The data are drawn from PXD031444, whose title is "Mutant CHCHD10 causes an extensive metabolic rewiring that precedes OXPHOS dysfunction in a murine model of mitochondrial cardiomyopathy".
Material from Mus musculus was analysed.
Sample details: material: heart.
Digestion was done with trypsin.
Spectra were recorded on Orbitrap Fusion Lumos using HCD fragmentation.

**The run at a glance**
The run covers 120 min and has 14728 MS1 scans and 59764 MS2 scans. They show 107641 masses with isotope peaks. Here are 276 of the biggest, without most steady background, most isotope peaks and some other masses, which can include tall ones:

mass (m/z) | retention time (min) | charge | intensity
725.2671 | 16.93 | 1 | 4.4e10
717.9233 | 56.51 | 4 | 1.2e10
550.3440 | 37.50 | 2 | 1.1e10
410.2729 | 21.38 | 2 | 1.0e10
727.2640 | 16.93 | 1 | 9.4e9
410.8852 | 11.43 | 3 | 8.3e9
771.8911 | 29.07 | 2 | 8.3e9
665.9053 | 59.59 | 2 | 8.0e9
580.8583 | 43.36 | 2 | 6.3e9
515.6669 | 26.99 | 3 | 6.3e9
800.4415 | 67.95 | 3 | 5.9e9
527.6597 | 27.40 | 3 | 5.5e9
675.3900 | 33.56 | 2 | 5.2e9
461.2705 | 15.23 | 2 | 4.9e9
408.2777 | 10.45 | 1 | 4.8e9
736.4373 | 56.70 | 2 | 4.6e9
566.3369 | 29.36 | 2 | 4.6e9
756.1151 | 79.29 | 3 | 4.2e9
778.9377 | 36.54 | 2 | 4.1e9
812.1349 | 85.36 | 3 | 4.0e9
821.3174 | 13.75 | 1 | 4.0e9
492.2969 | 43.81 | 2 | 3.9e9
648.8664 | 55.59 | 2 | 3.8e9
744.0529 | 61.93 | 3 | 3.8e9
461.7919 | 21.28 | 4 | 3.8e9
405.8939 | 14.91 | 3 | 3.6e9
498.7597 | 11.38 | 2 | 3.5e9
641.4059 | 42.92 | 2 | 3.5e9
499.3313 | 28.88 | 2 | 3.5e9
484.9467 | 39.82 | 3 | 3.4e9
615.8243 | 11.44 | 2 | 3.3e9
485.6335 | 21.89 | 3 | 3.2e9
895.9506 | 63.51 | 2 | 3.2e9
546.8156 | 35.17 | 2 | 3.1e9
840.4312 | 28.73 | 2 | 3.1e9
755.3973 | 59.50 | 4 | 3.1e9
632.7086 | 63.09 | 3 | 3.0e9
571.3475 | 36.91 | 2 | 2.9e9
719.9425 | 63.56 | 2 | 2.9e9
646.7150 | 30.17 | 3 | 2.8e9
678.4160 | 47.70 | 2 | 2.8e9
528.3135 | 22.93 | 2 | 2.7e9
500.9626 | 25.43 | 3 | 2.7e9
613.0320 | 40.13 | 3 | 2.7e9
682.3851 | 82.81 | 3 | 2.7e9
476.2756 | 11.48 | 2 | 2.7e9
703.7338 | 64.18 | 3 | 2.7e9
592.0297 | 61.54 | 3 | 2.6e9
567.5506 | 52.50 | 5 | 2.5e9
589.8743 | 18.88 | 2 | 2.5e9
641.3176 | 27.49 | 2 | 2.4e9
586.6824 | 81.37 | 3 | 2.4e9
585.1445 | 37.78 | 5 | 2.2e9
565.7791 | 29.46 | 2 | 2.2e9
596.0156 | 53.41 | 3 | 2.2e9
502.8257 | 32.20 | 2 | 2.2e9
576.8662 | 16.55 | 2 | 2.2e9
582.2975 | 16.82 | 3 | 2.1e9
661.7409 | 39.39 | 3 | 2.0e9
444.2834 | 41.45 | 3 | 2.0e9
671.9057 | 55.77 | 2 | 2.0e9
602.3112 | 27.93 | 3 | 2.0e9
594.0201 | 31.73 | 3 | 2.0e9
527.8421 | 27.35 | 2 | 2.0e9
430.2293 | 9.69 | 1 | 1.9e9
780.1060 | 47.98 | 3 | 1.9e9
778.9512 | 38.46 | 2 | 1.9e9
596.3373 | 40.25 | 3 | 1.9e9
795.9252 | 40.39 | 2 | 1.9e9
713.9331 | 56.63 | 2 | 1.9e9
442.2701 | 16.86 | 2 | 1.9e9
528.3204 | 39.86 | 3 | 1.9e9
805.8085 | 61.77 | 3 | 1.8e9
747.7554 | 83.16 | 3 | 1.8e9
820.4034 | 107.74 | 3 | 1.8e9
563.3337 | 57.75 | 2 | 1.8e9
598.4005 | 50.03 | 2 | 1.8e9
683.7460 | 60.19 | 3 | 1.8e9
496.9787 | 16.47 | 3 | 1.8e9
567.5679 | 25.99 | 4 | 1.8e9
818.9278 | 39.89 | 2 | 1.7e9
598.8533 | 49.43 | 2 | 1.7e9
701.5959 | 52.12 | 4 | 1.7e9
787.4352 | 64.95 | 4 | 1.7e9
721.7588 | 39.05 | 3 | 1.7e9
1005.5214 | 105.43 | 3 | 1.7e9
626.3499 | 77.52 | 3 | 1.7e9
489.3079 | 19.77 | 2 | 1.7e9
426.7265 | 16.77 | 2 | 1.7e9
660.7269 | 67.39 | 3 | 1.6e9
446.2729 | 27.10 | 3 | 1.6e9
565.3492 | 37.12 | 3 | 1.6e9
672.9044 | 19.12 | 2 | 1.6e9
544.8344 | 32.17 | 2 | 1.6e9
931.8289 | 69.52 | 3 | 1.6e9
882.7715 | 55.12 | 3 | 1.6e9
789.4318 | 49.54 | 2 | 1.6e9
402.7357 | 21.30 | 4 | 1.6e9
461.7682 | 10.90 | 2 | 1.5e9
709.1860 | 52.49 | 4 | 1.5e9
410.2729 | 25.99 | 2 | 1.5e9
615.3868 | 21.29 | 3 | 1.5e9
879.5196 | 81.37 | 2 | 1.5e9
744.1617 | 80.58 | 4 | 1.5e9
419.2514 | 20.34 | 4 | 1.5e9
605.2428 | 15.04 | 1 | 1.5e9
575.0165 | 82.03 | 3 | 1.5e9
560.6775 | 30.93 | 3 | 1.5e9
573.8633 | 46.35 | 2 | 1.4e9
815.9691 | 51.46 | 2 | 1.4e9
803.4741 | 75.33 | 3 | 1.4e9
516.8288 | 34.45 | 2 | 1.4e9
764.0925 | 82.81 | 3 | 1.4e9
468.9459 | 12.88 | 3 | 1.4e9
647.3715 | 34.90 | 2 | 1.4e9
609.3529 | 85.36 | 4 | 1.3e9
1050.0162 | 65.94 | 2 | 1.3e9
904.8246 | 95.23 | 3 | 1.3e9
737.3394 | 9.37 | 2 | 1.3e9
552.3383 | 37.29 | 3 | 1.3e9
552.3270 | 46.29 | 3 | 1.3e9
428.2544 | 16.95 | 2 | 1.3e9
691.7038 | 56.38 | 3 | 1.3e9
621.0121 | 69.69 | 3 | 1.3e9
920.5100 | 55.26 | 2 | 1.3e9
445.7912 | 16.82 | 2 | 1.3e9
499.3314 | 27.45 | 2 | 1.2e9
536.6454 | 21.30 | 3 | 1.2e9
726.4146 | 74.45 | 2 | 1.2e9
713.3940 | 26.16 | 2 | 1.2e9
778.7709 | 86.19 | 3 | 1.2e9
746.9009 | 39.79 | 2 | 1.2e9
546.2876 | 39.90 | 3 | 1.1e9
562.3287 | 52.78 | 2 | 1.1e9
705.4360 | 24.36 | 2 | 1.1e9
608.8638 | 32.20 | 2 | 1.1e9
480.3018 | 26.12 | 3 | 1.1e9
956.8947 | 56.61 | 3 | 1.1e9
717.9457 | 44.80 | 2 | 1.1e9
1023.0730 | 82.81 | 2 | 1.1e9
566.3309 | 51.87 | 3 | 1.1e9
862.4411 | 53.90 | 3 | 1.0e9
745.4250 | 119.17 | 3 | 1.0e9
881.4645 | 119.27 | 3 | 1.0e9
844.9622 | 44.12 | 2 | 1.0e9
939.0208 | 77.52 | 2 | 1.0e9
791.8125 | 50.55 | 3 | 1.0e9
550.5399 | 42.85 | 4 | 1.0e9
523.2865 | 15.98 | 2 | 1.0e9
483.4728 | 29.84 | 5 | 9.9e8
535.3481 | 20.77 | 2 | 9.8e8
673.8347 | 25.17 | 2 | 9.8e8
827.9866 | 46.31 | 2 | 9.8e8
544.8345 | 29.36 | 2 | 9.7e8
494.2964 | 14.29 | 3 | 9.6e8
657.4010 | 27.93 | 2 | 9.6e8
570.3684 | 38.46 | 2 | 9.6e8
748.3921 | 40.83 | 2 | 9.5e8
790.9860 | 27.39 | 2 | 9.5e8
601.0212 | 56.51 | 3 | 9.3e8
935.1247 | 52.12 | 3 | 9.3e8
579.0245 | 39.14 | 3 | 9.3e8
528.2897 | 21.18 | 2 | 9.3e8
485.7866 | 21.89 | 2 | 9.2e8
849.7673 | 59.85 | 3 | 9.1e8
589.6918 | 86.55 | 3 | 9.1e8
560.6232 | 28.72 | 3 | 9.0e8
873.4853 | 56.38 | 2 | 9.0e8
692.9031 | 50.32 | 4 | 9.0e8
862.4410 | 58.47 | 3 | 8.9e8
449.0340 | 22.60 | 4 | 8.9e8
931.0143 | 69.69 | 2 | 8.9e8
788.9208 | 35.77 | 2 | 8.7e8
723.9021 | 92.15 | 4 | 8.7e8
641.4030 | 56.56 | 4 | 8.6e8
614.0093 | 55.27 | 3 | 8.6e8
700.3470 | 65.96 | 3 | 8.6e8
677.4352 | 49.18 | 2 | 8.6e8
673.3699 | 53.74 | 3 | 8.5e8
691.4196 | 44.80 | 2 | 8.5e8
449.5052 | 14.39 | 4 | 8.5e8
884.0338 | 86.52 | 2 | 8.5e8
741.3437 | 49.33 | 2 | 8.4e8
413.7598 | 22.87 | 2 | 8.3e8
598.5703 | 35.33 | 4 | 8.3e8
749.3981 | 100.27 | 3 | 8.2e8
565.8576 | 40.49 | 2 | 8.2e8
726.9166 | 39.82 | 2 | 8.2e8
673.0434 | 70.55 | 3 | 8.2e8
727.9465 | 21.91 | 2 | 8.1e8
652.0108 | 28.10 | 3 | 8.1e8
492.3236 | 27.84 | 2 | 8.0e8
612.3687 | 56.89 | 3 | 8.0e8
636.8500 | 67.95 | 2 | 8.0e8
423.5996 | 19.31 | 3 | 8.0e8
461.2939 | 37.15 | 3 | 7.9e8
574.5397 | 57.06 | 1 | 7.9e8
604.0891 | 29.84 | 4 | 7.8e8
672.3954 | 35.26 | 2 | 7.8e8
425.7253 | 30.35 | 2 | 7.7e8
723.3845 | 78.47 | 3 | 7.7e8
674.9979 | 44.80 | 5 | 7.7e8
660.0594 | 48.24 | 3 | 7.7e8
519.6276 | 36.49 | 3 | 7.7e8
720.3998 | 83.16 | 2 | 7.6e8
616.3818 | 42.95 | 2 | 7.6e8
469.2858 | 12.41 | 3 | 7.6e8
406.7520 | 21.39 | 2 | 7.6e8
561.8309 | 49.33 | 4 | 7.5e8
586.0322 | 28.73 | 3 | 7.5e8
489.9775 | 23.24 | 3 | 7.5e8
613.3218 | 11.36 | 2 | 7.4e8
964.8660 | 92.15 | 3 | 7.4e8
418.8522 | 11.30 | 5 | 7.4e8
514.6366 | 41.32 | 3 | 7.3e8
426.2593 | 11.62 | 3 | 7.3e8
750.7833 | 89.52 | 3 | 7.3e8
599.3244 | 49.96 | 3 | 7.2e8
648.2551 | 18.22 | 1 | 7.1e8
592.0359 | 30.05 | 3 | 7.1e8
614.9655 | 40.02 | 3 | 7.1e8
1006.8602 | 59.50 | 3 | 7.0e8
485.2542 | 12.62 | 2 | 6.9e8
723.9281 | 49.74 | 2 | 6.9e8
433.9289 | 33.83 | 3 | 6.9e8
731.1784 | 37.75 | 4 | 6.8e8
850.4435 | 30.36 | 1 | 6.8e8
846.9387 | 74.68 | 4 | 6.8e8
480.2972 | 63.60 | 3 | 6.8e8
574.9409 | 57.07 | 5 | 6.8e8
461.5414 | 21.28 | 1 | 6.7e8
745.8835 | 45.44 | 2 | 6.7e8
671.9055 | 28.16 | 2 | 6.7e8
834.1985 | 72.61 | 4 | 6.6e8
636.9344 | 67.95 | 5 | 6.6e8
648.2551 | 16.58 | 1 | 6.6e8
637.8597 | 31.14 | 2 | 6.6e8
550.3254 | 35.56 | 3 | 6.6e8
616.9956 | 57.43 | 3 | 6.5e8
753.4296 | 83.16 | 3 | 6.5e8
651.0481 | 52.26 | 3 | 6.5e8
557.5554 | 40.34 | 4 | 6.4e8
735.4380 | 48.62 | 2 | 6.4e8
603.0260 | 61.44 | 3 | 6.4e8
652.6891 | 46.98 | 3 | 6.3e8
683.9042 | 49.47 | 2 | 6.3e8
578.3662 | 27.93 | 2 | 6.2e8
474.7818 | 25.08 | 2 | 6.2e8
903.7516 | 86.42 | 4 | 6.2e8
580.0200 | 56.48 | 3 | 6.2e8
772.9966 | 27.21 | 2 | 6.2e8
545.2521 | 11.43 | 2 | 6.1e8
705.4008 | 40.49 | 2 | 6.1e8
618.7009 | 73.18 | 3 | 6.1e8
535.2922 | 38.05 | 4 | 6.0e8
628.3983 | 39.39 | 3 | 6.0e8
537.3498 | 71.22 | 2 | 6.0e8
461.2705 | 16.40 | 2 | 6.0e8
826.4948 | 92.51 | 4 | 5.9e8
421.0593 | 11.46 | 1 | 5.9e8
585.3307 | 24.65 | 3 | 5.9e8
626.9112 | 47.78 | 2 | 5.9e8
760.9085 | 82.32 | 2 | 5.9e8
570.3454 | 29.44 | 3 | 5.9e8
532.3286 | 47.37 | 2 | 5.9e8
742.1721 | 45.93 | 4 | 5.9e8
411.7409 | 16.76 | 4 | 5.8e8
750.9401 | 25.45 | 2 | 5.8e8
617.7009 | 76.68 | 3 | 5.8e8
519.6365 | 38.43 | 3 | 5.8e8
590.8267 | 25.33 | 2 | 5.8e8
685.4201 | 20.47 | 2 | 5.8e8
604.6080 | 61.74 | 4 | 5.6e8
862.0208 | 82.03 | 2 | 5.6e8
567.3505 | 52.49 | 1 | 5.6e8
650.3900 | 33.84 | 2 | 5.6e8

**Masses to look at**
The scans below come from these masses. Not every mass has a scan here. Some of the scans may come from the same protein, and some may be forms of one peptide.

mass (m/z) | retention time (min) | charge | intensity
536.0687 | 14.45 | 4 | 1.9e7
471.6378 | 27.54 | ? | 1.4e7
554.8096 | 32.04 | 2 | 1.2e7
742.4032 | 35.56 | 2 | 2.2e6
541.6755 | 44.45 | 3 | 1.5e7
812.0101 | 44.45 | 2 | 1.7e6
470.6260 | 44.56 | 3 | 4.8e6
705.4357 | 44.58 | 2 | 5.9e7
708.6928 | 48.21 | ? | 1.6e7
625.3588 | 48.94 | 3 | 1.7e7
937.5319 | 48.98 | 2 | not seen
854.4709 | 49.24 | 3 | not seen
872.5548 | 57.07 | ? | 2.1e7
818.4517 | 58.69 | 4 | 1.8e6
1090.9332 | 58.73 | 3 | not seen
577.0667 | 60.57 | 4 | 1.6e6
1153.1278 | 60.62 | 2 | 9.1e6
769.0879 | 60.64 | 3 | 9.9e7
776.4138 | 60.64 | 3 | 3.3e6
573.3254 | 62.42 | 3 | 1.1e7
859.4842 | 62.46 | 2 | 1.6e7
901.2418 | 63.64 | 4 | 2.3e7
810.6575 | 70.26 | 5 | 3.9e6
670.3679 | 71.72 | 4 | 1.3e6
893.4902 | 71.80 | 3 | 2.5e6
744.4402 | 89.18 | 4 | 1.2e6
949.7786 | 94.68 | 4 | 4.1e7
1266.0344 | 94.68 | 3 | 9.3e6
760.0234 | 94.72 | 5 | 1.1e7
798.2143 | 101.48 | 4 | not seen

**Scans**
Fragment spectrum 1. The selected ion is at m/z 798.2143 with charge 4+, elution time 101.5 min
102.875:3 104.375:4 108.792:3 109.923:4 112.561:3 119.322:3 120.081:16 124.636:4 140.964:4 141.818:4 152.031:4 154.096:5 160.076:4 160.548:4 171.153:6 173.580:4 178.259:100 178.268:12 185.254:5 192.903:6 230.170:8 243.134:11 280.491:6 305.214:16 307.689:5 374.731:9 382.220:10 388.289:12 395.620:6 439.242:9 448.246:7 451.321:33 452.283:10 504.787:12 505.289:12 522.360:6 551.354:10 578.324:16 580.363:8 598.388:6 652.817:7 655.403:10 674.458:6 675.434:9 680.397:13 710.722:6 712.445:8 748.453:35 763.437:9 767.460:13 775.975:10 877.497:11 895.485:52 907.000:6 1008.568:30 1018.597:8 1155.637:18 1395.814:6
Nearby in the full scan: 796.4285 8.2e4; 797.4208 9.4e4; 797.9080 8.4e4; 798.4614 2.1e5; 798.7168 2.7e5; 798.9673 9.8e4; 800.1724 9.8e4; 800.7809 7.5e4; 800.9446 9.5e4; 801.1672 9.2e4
Peak identities:
451.321: y1
580.363: y2
748.453: y4
374.731: y4(2+)
877.497: y5
655.403: y6(2+)
775.975: y8(2+)
452.283: b1
551.354: b2
680.397: b3
895.485: b5
1008.568: b6
1155.637: b7
767.460: y8-17(2+)
763.437: b4-18
243.134: int. LE
675.434: int. IK[TMTpro]E
120.081: immonium F
305.214: tag ion
Hits: {"[TMTpro]-FVETNLFLEEIQIK[TMTpro]EPAEK[TMTpro]": 0.99}

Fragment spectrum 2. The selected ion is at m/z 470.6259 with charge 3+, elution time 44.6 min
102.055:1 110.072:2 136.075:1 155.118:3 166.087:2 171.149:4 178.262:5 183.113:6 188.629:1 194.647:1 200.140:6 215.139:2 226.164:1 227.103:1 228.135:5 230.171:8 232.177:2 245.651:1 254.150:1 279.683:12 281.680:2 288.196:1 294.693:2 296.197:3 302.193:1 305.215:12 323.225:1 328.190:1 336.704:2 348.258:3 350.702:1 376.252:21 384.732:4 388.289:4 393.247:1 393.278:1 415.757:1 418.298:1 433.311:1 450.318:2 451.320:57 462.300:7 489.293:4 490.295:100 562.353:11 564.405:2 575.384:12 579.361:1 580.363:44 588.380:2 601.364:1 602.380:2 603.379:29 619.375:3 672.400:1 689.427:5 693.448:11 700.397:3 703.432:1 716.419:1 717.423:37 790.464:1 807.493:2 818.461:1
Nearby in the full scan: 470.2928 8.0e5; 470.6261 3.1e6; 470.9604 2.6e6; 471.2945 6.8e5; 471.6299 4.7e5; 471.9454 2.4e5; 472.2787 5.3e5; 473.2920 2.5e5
Peak identities:
451.320: y1
226.164: y1(2+)
580.363: y2
693.448: y3
807.493: y4
376.252: b1
490.295: b2
603.379: b3
717.423: b4
433.311: y1-18
562.353: y2-18
281.680: y2-18(2+)
790.464: y4-17
700.397: b4-17
348.258: a1
462.300: a2
575.384: a3
689.427: a4
200.140: int. NI-28
228.135: int. NI
102.055: immonium E
305.215: tag ion
Hits: {"[TMTpro]-ANINIEK[TMTpro]": 0.99}

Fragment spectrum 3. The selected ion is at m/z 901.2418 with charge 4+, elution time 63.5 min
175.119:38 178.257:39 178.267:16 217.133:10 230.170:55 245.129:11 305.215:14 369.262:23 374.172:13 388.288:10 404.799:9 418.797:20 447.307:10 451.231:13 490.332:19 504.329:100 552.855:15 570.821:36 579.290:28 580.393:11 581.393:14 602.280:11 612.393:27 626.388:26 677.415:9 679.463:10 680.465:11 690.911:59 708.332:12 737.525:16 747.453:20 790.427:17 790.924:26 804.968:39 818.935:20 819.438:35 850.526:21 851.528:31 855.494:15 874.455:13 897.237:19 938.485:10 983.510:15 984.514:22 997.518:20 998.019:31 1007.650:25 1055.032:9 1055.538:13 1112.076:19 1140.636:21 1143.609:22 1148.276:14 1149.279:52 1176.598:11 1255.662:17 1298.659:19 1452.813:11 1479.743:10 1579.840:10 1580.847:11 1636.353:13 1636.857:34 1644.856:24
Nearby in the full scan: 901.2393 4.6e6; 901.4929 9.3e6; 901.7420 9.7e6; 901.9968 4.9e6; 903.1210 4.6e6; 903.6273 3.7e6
Peak identities:
175.119: y1
451.231: y3
579.290: y4
708.332: y5
1140.636: y6
570.821: y6(2+)
1255.662: y7
1579.840: y10
790.427: y10(2+)
1636.857: y11
818.935: y11(2+)
997.518: y14(2+)
1055.032: y15(2+)
369.262: b1(2+)
418.797: b2(2+)
447.307: b3(2+)
1007.650: b4
504.329: b4(2+)
552.855: b5(2+)
626.388: b6(2+)
690.911: b7(2+)
747.453: b8(2+)
804.968: b9(2+)
855.494: b10(2+)
874.455: y12-17(2+)
938.485: y13-17(2+)
217.133: int. PF-28
245.129: int. PF
374.172: int. PFE
602.280: int. PFELD
305.215: tag ion
790.924: y10(2+)+i
819.438: y11(2+)+i
998.019: y14(2+)+i
1055.538: y15(2+)+i
1580.847: y10+i
Hits: {"[TMTpro]-K[TMTpro]VGNPFELDTQQGPQVDK[TMTpro]EQFER": 0.99}

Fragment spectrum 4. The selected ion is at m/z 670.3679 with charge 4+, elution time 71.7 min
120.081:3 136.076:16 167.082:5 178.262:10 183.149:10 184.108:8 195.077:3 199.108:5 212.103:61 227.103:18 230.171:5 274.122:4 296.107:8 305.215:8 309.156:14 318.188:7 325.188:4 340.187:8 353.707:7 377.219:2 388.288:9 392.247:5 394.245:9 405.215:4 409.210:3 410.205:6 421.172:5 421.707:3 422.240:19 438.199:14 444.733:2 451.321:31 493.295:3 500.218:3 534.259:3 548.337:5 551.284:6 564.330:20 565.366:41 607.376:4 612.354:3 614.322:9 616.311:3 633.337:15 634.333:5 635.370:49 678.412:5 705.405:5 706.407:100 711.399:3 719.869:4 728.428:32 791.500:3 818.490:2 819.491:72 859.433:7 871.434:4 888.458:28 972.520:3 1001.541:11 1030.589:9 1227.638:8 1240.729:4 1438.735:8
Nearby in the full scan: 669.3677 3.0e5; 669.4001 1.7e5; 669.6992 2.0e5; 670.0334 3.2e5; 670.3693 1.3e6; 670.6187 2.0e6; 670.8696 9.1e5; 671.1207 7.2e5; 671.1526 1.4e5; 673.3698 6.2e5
Peak identities:
451.321: y1
565.366: y2
728.428: y3
888.458: y4
444.733: y4(2+)
1001.541: y5
1227.638: y7
614.322: y7(2+)
1438.735: y9
719.869: y9(2+)
392.247: b1
493.295: b2
564.330: b3
635.370: b4
706.407: b5
819.491: b6
1030.589: b8
1240.729: b10
548.337: y2-17
711.399: y3-17
871.434: y4-17
607.376: a4
678.412: a5
791.500: a6
184.108: int. PN-28
199.108: int. PE-28
212.103: int. PN
227.103: int. PE
274.122: int. IC[Carbamidomethyl]
309.156: int. PNP
325.188: int. LPN
340.187: int. PEI
422.240: int. LPNP
438.199: int. PNPE
500.218: int. PEIC[Carbamidomethyl]
551.284: int. PNPEI
633.337: int. PNPIPN
136.076: immonium Y
305.215: tag ion
Hits: {"[TMTpro]-STAAALPNPIPNPEIC[Carbamidomethyl]YNK[TMTpro]": 0.99}

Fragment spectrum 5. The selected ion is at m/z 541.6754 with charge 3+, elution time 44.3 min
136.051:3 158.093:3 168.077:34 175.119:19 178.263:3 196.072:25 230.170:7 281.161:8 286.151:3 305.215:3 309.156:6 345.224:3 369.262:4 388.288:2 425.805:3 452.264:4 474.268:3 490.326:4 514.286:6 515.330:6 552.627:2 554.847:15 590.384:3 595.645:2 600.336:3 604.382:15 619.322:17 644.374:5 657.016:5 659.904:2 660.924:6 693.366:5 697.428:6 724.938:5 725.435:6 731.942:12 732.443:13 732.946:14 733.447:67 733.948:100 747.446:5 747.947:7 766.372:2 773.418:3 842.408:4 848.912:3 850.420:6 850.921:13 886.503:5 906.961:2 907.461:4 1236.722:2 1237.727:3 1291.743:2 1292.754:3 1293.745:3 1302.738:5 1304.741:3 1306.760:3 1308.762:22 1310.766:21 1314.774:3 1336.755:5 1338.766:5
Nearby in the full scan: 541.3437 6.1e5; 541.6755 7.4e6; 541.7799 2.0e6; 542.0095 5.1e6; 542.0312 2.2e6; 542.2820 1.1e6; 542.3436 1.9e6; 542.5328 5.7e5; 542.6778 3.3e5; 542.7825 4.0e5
Peak identities:
175.119: y1
515.330: y4
644.374: y5
773.418: y6
886.503: y7
369.262: b1(2+)
425.805: b2(2+)
490.326: b3(2+)
554.847: b4(2+)
604.382: b5(2+)
660.924: b6(2+)
158.093: y1-17
286.151: y2-17
305.215: tag ion
Hits: {"[TMTpro]-K[TMTpro]IEEVIQR": 0.99}

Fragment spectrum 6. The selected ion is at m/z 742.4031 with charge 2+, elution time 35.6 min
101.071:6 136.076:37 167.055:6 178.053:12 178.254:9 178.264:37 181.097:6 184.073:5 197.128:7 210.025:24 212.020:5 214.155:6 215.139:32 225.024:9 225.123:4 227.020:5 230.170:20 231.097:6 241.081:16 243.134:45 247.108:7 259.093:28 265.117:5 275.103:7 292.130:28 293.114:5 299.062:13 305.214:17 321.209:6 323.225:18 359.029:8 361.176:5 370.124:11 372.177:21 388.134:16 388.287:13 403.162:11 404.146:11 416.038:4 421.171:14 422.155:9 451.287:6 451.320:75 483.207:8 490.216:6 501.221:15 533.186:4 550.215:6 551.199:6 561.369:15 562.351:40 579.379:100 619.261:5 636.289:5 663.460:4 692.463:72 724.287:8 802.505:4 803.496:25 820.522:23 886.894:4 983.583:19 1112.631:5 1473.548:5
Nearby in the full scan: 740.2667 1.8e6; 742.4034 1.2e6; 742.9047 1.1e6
Peak identities:
451.320: y1
579.379: y2
692.463: y3
820.522: y4
983.583: y5
1112.631: y6
243.134: b2
372.177: b3
501.221: b4
561.369: y2-18
562.351: y2-17
802.505: y4-18
803.496: y4-17
225.123: b2-18
483.207: b4-18
215.139: a2
231.097: int. EE-28
241.081: int. EE-18
259.093: int. EE
265.117: int. EY-28
275.103: int. EY-18
292.130: int. YQ
293.114: int. EY
370.124: int. EEE-18
388.134: int. EEE
403.162: int. EYQ-18
404.146: int. EEY-18
421.171: int. EYQ
422.155: int. EEY
550.215: int. EEYQ
551.199: int. EEEY
101.071: immonium Q
136.076: immonium Y
305.214: tag ion
Hits: {"LEEEYQIQK[TMTpro]": 0.99}

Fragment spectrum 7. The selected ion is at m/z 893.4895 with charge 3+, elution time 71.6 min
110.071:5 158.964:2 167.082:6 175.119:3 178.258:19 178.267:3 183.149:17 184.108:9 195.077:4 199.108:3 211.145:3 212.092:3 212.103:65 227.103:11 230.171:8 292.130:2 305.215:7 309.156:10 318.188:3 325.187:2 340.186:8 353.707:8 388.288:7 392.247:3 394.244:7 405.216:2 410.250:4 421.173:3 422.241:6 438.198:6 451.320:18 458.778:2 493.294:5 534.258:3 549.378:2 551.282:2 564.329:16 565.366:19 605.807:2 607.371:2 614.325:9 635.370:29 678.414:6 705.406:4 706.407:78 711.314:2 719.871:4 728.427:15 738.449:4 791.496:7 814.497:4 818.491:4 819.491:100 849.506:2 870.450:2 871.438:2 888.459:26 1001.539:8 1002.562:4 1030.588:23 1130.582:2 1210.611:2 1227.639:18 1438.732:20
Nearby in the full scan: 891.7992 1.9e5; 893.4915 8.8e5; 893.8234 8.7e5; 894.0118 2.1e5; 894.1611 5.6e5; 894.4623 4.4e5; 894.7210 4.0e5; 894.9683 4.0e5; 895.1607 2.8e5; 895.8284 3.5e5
The same neutral mass as scan 4, at another charge and at about the same time. Recurring here: that scan's y2, y3, y4, y5, y7, y7(2+), y9 and y9(2+).
Peak identities:
451.320: y1
565.366: y2
728.427: y3
888.459: y4
1001.539: y5
1130.582: y6
1227.639: y7
614.325: y7(2+)
1438.732: y9
719.871: y9(2+)
392.247: b1
493.294: b2
564.329: b3
635.370: b4
706.407: b5
819.491: b6
1030.588: b8
870.450: y4-18
871.438: y4-17
1210.611: y7-17
605.807: y7-17(2+)
607.371: a4
678.414: a5
791.496: a6
183.149: int. LP-28
184.108: int. PN-28
199.108: int. PE-28
211.145: int. LP
212.103: int. PN
227.103: int. PE
309.156: int. PNP
325.187: int. LPN
340.186: int. PEI
422.241: int. LPNP
438.198: int. PNPE
551.282: int. PNPEI
711.314: int. PNPEIC[Carbamidomethyl]
305.215: tag ion
Hits: {"[TMTpro]-STAAALPNPIPNPEIC[Carbamidomethyl]YNK[TMTpro]": 0.99}

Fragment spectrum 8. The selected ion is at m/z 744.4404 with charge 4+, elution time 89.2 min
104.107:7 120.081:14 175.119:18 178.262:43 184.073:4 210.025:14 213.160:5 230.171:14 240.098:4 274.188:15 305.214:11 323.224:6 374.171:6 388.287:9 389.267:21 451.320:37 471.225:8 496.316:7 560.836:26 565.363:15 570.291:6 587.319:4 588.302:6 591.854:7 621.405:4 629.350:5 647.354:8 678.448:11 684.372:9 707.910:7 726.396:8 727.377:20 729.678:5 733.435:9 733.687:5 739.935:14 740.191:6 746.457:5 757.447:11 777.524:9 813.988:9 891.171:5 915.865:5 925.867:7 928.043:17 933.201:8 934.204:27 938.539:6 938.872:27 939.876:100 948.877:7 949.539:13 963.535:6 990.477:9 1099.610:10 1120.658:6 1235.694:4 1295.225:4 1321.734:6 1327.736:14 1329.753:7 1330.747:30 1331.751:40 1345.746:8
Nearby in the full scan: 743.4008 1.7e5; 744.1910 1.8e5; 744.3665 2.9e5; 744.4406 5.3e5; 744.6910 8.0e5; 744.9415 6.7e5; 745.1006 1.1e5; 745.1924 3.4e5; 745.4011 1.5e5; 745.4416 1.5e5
Peak identities:
175.119: y1
777.524: y4
389.267: y4(2+)
496.316: y6(2+)
1120.658: y7
560.836: y7(2+)
1235.694: y8
707.910: b7(2+)
757.447: b8(2+)
813.988: b9(2+)
928.043: b11(2+)
1099.610: b14(2+)
934.204: b17(3+)
1331.751: y9-17
739.935: p-18(4+)
740.191: p-17(4+)
305.214: tag ion
Hits: {"[TMTpro]-TK[TMTpro]TENPLVLIDEVDK[TMTpro]IGR, carrying a sodium ion in place of a proton (+21.982 Da) at an undetermined site": 0.40, "anything else": 0.60}

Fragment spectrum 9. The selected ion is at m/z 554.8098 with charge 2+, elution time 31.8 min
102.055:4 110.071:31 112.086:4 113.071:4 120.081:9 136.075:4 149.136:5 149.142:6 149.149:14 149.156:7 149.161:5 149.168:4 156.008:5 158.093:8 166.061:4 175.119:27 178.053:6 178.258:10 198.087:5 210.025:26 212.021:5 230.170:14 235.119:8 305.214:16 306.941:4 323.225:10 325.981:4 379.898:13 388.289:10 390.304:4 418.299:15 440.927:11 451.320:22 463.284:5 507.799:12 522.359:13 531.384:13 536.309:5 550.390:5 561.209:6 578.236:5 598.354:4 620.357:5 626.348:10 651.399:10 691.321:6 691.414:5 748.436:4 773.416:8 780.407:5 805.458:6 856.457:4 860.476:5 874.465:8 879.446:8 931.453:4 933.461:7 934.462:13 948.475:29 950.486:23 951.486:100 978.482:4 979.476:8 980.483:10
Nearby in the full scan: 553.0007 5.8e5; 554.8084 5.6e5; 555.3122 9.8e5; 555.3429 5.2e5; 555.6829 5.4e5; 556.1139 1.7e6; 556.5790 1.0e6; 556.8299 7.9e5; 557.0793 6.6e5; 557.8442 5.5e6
Peak identities:
175.119: y1
578.236: y5
691.321: y6
418.299: b1
531.384: b2
691.414: b3
748.436: b4
805.458: b5
158.093: y1-17
561.209: y5-17
390.304: a1
102.055: immonium E
112.086: immonium R-17
305.214: tag ion
Hits: {"[TMTpro]-LLC[Carbamidomethyl]GGER": 0.90}

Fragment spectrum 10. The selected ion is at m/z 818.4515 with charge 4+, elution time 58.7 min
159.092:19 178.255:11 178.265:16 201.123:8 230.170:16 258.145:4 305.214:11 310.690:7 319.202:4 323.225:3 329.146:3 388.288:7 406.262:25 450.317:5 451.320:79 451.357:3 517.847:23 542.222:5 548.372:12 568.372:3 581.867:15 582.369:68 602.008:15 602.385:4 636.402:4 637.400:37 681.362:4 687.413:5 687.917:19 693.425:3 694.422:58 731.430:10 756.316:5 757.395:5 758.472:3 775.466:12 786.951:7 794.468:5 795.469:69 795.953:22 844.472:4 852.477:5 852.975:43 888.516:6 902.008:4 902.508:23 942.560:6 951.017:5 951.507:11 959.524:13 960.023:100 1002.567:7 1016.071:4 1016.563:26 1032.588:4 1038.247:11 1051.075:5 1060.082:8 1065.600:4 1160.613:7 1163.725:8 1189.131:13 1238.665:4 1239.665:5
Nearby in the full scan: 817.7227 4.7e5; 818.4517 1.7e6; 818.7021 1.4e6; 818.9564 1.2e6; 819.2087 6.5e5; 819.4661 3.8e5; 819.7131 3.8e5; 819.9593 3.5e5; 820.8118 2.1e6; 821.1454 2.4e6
Peak identities:
451.320: y1
637.400: y2
319.202: y2(2+)
694.422: y3
795.469: y4
1065.600: y8
1239.665: y10
406.262: b1
602.385: b3
517.847: b4(2+)
1163.725: b5
582.369: b5(2+)
687.917: b7(2+)
731.430: b8(2+)
795.953: b9(2+)
852.975: b10(2+)
902.508: b11(2+)
960.023: b12(2+)
1016.563: b13(2+)
1060.082: b14(2+)
1160.613: b17(2+)
1189.131: b18(2+)
1238.665: b19(2+)
310.690: y2-17(2+)
786.951: b9-18(2+)
951.017: b12-18(2+)
951.507: b12-17(2+)
1051.075: b14-18(2+)
201.123: int. IS
258.145: int. GVT
329.146: int. NVD
542.222: int. PNSEN
758.472: int. PVK[TMTpro]E
159.092: immonium W
305.214: tag ion
Hits: {"[TMTpro]-TPVK[TMTpro]EPNSENVDISSGGGVTGWK[TMTpro]": 0.99}

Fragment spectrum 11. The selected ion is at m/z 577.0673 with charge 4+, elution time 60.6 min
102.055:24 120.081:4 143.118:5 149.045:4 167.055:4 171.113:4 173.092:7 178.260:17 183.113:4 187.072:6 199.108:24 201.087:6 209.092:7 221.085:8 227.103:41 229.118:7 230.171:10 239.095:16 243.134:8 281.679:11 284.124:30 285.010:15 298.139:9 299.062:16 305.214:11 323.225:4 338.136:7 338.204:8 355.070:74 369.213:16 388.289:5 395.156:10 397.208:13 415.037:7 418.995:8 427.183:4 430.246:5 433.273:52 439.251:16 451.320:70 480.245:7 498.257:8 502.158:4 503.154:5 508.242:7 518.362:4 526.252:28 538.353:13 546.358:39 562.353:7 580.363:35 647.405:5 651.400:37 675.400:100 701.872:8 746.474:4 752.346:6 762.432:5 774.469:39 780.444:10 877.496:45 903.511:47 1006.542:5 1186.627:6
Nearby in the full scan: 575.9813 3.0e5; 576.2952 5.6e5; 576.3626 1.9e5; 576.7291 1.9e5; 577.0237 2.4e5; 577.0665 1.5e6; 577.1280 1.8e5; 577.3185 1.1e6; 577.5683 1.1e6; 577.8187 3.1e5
Peak identities:
451.320: y1
580.363: y2
651.400: y3
780.444: y4
877.496: y5
439.251: y5(2+)
1006.542: y6
701.872: y10(2+)
433.273: b1
546.358: b2
675.400: b3
774.469: b4
903.511: b5
1186.627: b8
562.353: y2-18
281.679: y2-18(2+)
762.432: y4-18
430.246: y5-18(2+)
518.362: a2
647.405: a3
746.474: a4
143.118: int. GL-28
171.113: int. GL
173.092: int. EA-28
187.072: int. EG
199.108: int. EP-28
201.087: int. EA
209.092: int. EP-18
227.103: int. EP
229.118: int. EV
243.134: int. LE
284.124: int. PEG
298.139: int. PEA
397.208: int. PEGL
427.183: int. EPEA
526.252: int. PEGLE
102.055: immonium E
305.214: tag ion
Hits: {"[TMTpro]-QLEVEPEGLEPEAEK[TMTpro]": 0.99}

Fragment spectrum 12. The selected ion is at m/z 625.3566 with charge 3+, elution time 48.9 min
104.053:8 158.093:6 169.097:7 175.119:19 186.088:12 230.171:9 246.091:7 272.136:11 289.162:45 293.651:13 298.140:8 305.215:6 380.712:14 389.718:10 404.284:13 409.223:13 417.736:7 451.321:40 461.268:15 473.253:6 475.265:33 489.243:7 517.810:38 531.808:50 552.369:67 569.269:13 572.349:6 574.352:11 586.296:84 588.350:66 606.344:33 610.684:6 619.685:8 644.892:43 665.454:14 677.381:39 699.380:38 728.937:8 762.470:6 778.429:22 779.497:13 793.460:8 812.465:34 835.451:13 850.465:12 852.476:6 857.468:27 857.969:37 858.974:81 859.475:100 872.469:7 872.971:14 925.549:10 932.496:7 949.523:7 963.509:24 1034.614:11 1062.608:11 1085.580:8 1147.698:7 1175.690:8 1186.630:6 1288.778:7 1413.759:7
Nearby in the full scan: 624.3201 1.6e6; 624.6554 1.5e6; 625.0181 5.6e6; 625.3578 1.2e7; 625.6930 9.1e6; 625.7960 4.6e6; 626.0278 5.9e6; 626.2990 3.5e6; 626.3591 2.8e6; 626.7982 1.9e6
Peak identities:
175.119: y1
289.162: y2
489.243: y4
586.296: y5
293.651: y5(2+)
699.380: y6
812.465: y7
925.549: y8
1085.580: y9
1186.630: y10
1413.759: y13
949.523: b6
475.265: b6(2+)
1062.608: b7
531.808: b7(2+)
1175.690: b8
588.350: b8(2+)
1288.778: b9
644.892: b9(2+)
728.937: b11(2+)
793.460: b12(2+)
158.093: y1-17
272.136: y2-17
569.269: y5-17
572.349: b3-17
932.496: b6-17
1034.614: a7
1147.698: a8
619.685: p-17(3+)
169.097: int. PA
298.140: int. PAE
305.215: tag ion
Hits: {"[TMTpro]-RAGVTC[Carbamidomethyl]IILPAENR": 0.99}
Likely interfering peptide: [TMTpro]-VSDATGQMNLTK[TMTpro] (3+), giving y1 451.321, y2 552.369, b3 606.344, y3 665.454, b4 677.381, b5 778.429, y4 779.497, b6 835.451, b7 963.509

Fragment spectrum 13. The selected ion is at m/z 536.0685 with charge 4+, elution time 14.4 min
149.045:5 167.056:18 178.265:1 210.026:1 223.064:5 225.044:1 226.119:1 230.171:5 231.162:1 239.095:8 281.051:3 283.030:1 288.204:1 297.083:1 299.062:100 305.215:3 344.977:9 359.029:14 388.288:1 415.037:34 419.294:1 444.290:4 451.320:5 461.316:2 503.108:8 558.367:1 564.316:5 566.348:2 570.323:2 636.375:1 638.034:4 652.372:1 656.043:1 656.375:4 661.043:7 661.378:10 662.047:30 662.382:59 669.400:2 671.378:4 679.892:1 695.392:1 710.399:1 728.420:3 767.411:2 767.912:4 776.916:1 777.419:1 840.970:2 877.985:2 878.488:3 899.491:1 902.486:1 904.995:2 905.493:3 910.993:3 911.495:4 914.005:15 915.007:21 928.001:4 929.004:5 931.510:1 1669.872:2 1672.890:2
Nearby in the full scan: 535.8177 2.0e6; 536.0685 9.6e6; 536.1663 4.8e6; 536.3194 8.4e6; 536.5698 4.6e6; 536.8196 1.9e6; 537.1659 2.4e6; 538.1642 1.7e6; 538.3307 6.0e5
Peak identities:
451.320: y1
566.348: y2
695.392: y3
636.375: y6(2+)
679.892: y7(2+)
728.420: y8(2+)
840.970: y10(2+)
461.316: b1
231.162: b1(2+)
558.367: b2
564.316: b10(3+)
671.378: y7-17(2+)
669.400: b3-17
305.215: tag ion
Hits: {"[TMTpro]-RPQPSGSK[TMTpro]EDK[TMTpro]": 0.90}

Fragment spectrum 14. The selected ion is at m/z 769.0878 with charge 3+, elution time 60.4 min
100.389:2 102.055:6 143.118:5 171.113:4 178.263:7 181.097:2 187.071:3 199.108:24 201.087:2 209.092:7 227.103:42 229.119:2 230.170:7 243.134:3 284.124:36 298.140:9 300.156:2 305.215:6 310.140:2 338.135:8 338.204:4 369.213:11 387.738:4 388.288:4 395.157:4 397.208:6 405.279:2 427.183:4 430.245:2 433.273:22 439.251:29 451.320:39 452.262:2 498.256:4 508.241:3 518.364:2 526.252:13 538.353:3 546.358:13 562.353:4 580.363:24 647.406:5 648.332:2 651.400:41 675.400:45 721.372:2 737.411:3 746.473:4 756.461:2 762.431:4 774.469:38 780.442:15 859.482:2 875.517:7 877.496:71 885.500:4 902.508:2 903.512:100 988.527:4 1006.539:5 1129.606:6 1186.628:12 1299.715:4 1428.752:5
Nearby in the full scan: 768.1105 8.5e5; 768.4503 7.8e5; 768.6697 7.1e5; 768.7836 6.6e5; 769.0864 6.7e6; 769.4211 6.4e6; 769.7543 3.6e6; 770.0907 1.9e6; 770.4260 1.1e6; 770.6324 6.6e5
The same neutral mass as scan 11, at another charge and at about the same time. Recurring here: that scan's b8, y1, y2, y3, y4, y5, y5(2+) and y6.
Peak identities:
451.320: y1
580.363: y2
651.400: y3
780.442: y4
877.496: y5
439.251: y5(2+)
1006.539: y6
433.273: b1
546.358: b2
675.400: b3
774.469: b4
903.512: b5
1129.606: b7
1186.628: b8
1299.715: b9
1428.752: b10
562.353: y2-18
762.431: y4-18
859.482: y5-18
430.245: y5-18(2+)
988.527: y6-18
756.461: b4-18
885.500: b5-18
405.279: a1
518.364: a2
647.406: a3
746.473: a4
875.517: a5
143.118: int. GL-28
171.113: int. GL
187.071: int. EG
199.108: int. EP-28
201.087: int. EA
209.092: int. EP-18
227.103: int. EP
229.119: int. EV
243.134: int. LE
284.124: int. PEG
298.140: int. PEA
300.156: int. EGL
397.208: int. PEGL
427.183: int. EPEA
526.252: int. PEGLE
102.055: immonium E
305.215: tag ion
Hits: {"[TMTpro]-QLEVEPEGLEPEAEK[TMTpro]": 0.99}

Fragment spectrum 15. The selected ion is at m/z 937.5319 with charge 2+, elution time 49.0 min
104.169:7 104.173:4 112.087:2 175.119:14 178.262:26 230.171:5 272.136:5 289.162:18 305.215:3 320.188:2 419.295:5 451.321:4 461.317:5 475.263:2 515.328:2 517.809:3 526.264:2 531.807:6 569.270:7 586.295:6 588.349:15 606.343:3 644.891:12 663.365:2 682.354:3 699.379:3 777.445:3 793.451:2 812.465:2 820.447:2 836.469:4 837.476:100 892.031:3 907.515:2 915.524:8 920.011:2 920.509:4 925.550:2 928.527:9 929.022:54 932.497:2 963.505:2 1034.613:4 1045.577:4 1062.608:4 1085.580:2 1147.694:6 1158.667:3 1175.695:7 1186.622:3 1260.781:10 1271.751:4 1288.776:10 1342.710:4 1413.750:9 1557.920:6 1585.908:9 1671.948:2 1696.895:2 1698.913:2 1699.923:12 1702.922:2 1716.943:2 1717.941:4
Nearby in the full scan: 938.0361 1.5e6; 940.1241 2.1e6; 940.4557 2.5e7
Same neutral mass as scan 12, at another charge and at about the same time. Shared peaks include that scan's y2, y5, y6, y7, y8, y9, y10 and y13.
Peak identities:
175.119: y1
289.162: y2
586.295: y5
699.379: y6
812.465: y7
925.550: y8
1085.580: y9
1186.622: y10
1342.710: y12
1413.750: y13
461.317: b1
1062.608: b7
531.807: b7(2+)
1175.695: b8
588.349: b8(2+)
1288.776: b9
644.891: b9(2+)
1585.908: b12
793.451: b12(2+)
272.136: y2-17
569.270: y5-17
682.354: y6-17
515.328: b2-17
932.497: b6-17
1045.577: b7-17
1158.667: b8-17
1271.751: b9-17
1034.613: a7
1147.694: a8
1260.781: a9
1557.920: a12
928.527: p-18(2+)
929.022: p-17(2+)
112.087: immonium R-17
305.215: tag ion
Hits: {"[TMTpro]-RAGVTC[Carbamidomethyl]IILPAENR": 0.99}

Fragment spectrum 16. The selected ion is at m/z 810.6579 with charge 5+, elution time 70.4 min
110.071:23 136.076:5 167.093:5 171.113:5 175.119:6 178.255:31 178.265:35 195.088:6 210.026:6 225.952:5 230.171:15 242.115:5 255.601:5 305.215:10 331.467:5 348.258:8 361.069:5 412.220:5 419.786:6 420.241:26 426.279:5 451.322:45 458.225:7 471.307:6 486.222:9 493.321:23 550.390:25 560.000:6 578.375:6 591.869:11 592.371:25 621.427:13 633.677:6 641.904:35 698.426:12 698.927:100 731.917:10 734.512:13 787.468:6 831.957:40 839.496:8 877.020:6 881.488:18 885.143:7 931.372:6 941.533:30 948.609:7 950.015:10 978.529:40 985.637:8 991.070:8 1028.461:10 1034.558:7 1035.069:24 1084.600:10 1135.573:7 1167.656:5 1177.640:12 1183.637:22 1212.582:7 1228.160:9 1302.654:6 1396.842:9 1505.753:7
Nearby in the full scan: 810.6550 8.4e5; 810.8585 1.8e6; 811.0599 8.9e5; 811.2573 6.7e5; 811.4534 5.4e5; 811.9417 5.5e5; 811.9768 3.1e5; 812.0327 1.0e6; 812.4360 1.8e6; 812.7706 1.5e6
Peak identities:
451.322: y1
550.390: y2
621.427: y3
734.512: y4
948.609: y6
731.917: y11(2+)
831.957: y13(2+)
881.488: y14(2+)
950.015: y15(2+)
633.677: y15(3+)
978.529: y16(2+)
1035.069: y17(2+)
1084.600: y18(2+)
1177.640: y20(2+)
1228.160: y21(2+)
885.143: y23(3+)
419.786: b2(2+)
985.637: b3
493.321: b3(2+)
592.371: b5(2+)
641.904: b6(2+)
1396.842: b7
698.927: b7(2+)
877.020: b11(2+)
941.533: b12(2+)
991.070: b13(2+)
1034.558: b24(3+)
839.496: b10-18(2+)
167.093: int. GH-28
171.113: int. IG
195.088: int. GH
412.220: int. PTVN
486.222: int. PTTGE
110.071: immonium H
305.215: tag ion
Hits: {"[TMTpro]-K[TMTpro]TFPTVNPTTGEVIGHVAEGDRADVDLAVK[TMTpro]": 0.99}

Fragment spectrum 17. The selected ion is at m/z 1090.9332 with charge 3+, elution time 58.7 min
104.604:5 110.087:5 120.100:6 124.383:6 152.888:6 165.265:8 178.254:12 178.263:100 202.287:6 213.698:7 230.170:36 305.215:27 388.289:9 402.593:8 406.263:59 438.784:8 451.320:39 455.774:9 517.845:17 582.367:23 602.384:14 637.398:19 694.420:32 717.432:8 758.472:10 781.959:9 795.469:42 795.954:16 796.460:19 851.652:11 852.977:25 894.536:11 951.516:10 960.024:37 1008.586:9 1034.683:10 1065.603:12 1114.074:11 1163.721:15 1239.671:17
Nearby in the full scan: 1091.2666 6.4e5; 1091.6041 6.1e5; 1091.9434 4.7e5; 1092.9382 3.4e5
Same neutral mass as scan 10, at another charge and at about the same time. Recurring here: scan 10's b10(2+), b12(2+), y1, y2, y3, y4, y8 and y10.
Peak identities:
451.320: y1
637.398: y2
694.420: y3
795.469: y4
894.536: y5
1008.586: y7
1065.603: y8
1239.671: y10
406.263: b1
602.384: b3
1034.683: b4
517.845: b4(2+)
1163.721: b5
582.367: b5(2+)
795.954: b9(2+)
852.977: b10(2+)
960.024: b12(2+)
951.516: b12-17(2+)
758.472: int. PVK[TMTpro]E
305.215: tag ion
796.460: b9(2+)+i
Hits: {"[TMTpro]-TPVK[TMTpro]EPNSENVDISSGGGVTGWK[TMTpro]": 0.99}

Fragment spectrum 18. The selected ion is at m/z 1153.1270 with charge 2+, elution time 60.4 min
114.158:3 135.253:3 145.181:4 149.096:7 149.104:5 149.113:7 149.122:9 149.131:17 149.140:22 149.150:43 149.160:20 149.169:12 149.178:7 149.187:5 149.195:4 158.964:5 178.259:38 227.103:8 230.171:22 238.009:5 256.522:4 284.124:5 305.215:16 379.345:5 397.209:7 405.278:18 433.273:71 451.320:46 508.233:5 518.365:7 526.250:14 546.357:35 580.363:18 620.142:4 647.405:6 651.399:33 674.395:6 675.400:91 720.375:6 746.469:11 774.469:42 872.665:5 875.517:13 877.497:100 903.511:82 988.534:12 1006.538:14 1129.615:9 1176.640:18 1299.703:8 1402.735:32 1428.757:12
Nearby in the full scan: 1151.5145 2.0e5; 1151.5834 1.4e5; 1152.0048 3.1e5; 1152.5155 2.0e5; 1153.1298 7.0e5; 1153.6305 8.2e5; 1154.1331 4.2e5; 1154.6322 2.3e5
Same neutral mass as scan 11, at another charge and at about the same time. Shared peaks include scan 11's b3, b4, b5, y1, y2, y3, y5 and y6.
Peak identities:
451.320: y1
580.363: y2
651.399: y3
877.497: y5
1006.538: y6
1176.640: y8
1402.735: y10
433.273: b1
546.357: b2
675.400: b3
774.469: b4
903.511: b5
1129.615: b7
1299.703: b9
1428.757: b10
988.534: y6-18
405.278: a1
518.365: a2
647.405: a3
746.469: a4
875.517: a5
227.103: int. EP
284.124: int. PEG
397.209: int. PEGL
526.250: int. PEGLE
305.215: tag ion
Hits: {"[TMTpro]-QLEVEPEGLEPEAEK[TMTpro]": 0.99}

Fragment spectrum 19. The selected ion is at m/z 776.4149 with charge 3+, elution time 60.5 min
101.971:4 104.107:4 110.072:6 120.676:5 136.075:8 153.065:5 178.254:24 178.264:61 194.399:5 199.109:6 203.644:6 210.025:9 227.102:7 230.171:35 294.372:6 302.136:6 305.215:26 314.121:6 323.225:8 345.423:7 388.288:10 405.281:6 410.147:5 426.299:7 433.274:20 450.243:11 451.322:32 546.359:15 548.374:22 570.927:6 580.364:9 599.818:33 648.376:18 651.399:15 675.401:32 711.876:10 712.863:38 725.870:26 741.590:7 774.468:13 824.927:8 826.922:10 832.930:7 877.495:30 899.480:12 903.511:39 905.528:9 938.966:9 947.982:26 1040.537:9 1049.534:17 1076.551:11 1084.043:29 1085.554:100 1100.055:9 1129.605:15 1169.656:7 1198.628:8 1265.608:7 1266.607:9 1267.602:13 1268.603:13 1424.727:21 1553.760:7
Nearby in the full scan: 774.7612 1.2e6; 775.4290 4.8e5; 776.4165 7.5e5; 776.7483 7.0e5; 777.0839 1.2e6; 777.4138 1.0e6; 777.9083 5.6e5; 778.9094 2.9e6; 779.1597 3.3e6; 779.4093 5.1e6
Compared with scan 14, this peptide measures about 21.98 Da heavier. Recurring here: scan 14's b2, b3, b4, b5, b7, y1, y2 and y3. Moved by the same mass, divided by the ion's charge: scan 14's y5 to 899.480, y5(2+) to 450.243.
Peak identities:
451.322: y1
580.364: y2
651.399: y3
899.480: y5
450.243: y5(2+)
1198.628: y8
599.818: y8(2+)
1424.727: y10
712.863: y10(2+)
1553.760: y11
826.922: y12(2+)
947.982: y14(2+)
433.274: b1
546.359: b2
675.401: b3
774.468: b4
903.511: b5
1129.605: b7
938.966: y14-18(2+)
405.281: a1
305.215: tag ion
Hits: {"[TMTpro]-QLEVEPEGLEPEAEK[TMTpro] with a sodium ion in place of a proton (+21.982 Da); the site is not settled": 0.90}

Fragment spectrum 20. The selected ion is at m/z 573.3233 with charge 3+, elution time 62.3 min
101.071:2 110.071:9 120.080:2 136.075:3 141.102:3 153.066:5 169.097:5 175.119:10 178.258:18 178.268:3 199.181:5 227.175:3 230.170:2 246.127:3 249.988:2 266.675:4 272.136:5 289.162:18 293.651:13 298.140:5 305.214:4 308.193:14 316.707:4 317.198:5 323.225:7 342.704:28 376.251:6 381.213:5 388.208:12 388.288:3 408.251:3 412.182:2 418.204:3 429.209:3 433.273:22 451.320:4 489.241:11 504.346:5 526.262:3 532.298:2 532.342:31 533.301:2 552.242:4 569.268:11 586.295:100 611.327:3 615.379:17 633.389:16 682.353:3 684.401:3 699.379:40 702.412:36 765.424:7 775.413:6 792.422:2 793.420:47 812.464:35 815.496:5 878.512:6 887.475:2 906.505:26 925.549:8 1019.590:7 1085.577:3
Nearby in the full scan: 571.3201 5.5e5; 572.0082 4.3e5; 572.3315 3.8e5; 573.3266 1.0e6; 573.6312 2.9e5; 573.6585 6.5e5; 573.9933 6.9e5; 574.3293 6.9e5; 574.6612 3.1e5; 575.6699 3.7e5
Relative to scan 12, this peptide measures about 156.10 Da lighter. The peaks in common include scan 12's y2, y4, y5, y5(2+), y6, y7, y8 and y9. Moved by the same mass: that scan's b6 to 793.420 (b5 here), b7 to 906.505 (b6 here), b8 to 1019.590 (b7 here).
Peak identities:
175.119: y1
289.162: y2
418.204: y3
489.241: y4
586.295: y5
293.651: y5(2+)
699.379: y6
812.464: y7
925.549: y8
1085.577: y9
376.251: b1
433.273: b2
532.342: b3
633.389: b4
793.420: b5
906.505: b6
1019.590: b7
272.136: y2-17
569.268: y5-17
682.353: y6-17
615.379: b4-18
775.413: b5-18
504.346: a3
765.424: a5
878.512: a6
141.102: int. PA-28
169.097: int. PA
199.181: int. II-28
227.175: int. II
298.140: int. PAE
412.182: int. PAEN
305.214: tag ion
Hits: {"[TMTpro]-AGVTC[Carbamidomethyl]IILPAENR": 0.99}

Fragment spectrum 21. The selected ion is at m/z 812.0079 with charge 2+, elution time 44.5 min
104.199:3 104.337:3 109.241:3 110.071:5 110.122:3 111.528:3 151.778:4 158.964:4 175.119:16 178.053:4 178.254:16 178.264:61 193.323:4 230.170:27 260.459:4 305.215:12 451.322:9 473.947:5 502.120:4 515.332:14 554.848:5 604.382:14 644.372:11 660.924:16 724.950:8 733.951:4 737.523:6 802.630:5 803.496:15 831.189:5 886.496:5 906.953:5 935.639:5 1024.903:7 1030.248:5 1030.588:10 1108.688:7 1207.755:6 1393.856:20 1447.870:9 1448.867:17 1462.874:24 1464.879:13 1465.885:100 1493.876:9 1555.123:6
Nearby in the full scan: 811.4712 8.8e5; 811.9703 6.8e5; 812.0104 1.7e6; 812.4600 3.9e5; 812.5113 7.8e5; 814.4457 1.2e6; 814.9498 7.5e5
Same neutral mass as scan 5, at another charge and at about the same time. Shared peaks include that scan's b4(2+), b5(2+), b6(2+), y1, y4, y5 and y7.
Peak identities:
175.119: y1
515.332: y4
644.372: y5
886.496: y7
737.523: b1
1108.688: b4
554.848: b4(2+)
1207.755: b5
604.382: b5(2+)
660.924: b6(2+)
724.950: b7(2+)
803.496: p-17(2+)
305.215: tag ion
Hits: {"[TMTpro]-K[TMTpro]IEEVIQR": 0.98}

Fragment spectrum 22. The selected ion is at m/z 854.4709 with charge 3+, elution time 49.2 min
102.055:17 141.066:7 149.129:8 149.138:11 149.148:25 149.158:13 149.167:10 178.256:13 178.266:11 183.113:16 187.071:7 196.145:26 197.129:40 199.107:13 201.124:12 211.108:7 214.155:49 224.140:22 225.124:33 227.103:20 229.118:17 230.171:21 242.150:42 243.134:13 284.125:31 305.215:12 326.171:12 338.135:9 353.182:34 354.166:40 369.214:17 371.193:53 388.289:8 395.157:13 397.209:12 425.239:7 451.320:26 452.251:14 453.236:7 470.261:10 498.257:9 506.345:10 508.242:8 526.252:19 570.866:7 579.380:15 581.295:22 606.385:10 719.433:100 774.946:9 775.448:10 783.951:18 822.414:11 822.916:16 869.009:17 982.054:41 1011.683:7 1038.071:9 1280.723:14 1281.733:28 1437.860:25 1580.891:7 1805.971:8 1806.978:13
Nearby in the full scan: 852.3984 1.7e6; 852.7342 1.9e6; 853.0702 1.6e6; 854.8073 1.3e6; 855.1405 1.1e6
Peak identities:
451.320: y1
579.380: y2
1011.683: y3
506.345: y3(2+)
570.866: y4(2+)
606.385: y5(2+)
1437.860: y7
719.433: y7(2+)
783.951: y8(2+)
869.009: y10(2+)
982.054: y12(2+)
242.150: b2
371.193: b3
470.261: b4
774.946: y8-18(2+)
1038.071: y13-17(2+)
224.140: b2-18
225.124: b2-17
353.182: b3-18
354.166: b3-17
452.251: b4-18
453.236: b4-17
581.295: b5-18
214.155: a2
187.071: int. EG
199.107: int. EP-28
201.124: int. EV-28
211.108: int. EV-18
227.103: int. EP
229.118: int. EV
243.134: int. LE
284.125: int. PEG
326.171: int. VEP
397.209: int. PEGL
526.252: int. PEGLE
102.055: immonium E
305.215: tag ion
775.448: y8-18(2+)+i
Hits: {"QLEVEPEGLEPEAEK[TMTpro]QK[TMTpro]": 0.99}

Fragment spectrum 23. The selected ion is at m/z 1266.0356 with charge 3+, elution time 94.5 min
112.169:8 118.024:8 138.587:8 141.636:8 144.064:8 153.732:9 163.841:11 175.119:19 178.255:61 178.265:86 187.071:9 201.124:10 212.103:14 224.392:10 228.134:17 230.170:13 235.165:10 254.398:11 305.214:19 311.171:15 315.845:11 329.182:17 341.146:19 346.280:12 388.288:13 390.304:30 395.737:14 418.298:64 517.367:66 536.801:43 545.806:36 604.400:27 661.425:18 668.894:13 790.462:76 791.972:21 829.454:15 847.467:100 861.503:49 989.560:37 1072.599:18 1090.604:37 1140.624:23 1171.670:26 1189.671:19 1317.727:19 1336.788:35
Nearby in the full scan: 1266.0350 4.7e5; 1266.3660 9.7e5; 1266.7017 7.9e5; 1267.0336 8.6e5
Peak identities:
175.119: y1
847.467: y7
1336.788: y9
668.894: y9(2+)
791.972: y11(2+)
418.298: b1
517.367: b2
604.400: b3
661.425: b4
790.462: b5
861.503: b6
989.560: b7
1090.604: b8
1189.671: b9
1317.727: b10
829.454: y7-18
1072.599: b8-18
1171.670: b9-18
390.304: a1
187.071: int. GE
201.124: int. TV
228.134: int. VQ
311.171: int. QTV-18
329.182: int. QTV
341.146: int. PEN
305.214: tag ion
Hits: {"[TMTpro]-IVSGEAQTVQVTPENLQDFVGK[TMTpro]PVFTVER": 0.99}

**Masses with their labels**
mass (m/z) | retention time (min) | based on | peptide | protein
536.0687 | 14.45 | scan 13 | [TMTpro]-RPQPSGSK[TMTpro]EDK[TMTpro] | Lonp1
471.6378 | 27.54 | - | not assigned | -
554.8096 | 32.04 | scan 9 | [TMTpro]-LLC[Carbamidomethyl]GGER | Aldh1b1
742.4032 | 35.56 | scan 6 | LEEEYQIQK[TMTpro] | Atpaf2
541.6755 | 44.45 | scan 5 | [TMTpro]-K[TMTpro]IEEVIQR | Aldh1b1
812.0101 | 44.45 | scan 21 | [TMTpro]-K[TMTpro]IEEVIQR | Aldh1b1
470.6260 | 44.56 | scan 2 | [TMTpro]-ANINIEK[TMTpro] | Rab10
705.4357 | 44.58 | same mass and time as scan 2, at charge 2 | [TMTpro]-ANINIEK[TMTpro] | Rab10
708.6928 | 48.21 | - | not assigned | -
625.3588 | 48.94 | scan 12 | [TMTpro]-RAGVTC[Carbamidomethyl]IILPAENR | Lonp1
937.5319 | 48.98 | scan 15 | [TMTpro]-RAGVTC[Carbamidomethyl]IILPAENR | Lonp1
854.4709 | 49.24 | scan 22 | QLEVEPEGLEPEAEK[TMTpro]QK[TMTpro] | Lonp1
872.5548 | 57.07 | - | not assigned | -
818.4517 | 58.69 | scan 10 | [TMTpro]-TPVK[TMTpro]EPNSENVDISSGGGVTGWK[TMTpro] | Rab10
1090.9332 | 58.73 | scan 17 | [TMTpro]-TPVK[TMTpro]EPNSENVDISSGGGVTGWK[TMTpro] | Rab10
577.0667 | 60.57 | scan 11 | [TMTpro]-QLEVEPEGLEPEAEK[TMTpro] | Lonp1
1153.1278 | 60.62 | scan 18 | [TMTpro]-QLEVEPEGLEPEAEK[TMTpro] | Lonp1
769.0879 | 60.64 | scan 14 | [TMTpro]-QLEVEPEGLEPEAEK[TMTpro] | Lonp1
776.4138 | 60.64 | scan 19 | [TMTpro]-QLEVEPEGLEPEAEK[TMTpro] plus a sodium ion in place of a proton (+21.982 Da), site not determined | Lonp1
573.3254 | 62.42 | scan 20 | [TMTpro]-AGVTC[Carbamidomethyl]IILPAENR | Lonp1
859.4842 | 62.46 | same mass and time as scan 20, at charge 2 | [TMTpro]-AGVTC[Carbamidomethyl]IILPAENR | Lonp1
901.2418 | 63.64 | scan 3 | [TMTpro]-K[TMTpro]VGNPFELDTQQGPQVDK[TMTpro]EQFER | Aldh1b1
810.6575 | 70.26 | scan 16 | [TMTpro]-K[TMTpro]TFPTVNPTTGEVIGHVAEGDRADVDLAVK[TMTpro] | Aldh1b1
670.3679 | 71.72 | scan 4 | [TMTpro]-STAAALPNPIPNPEIC[Carbamidomethyl]YNK[TMTpro] | Aldh1b1
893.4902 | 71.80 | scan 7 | [TMTpro]-STAAALPNPIPNPEIC[Carbamidomethyl]YNK[TMTpro] | Aldh1b1
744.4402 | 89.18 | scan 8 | [TMTpro]-TK[TMTpro]TENPLVLIDEVDK[TMTpro]IGR + a sodium ion in place of a proton (+21.982 Da) (site open) (only a guess) | Lonp1, if the peptide is right
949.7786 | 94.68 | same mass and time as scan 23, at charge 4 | [TMTpro]-IVSGEAQTVQVTPENLQDFVGK[TMTpro]PVFTVER | Lonp1
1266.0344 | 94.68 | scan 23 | [TMTpro]-IVSGEAQTVQVTPENLQDFVGK[TMTpro]PVFTVER | Lonp1
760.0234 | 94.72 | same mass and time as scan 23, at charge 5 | [TMTpro]-IVSGEAQTVQVTPENLQDFVGK[TMTpro]PVFTVER | Lonp1
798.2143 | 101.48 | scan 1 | [TMTpro]-FVETNLFLEEIQIK[TMTpro]EPAEK[TMTpro] | Scyl1

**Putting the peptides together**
- Scans 2, 10 and 17: 2 peptides of Ras-related protein Rab-10 (Rab10, P61027). These scans cover residues 155-161 and 174-196 of its 200 residues.
- Scans 3, 4, 5, 7, 9, 16 and 21: 5 peptides of Aldehyde dehydrogenase X, mitochondrial (Aldh1b1, Q9CZS1). These scans cover residues 22-40, 54-83, 349-371, 386-392 and 431-438 of its 519 residues.
- Scans 11, 12, 13, 14, 15, 18, 19, 20, 22 and 23: 6 peptides of Lon protease homolog, mitochondrial (Lonp1, Q8CGK3). These scans cover residues 207-223, 716-744, 775-785 and 893-906 of its 949 residues. Scan 8 may belong here too.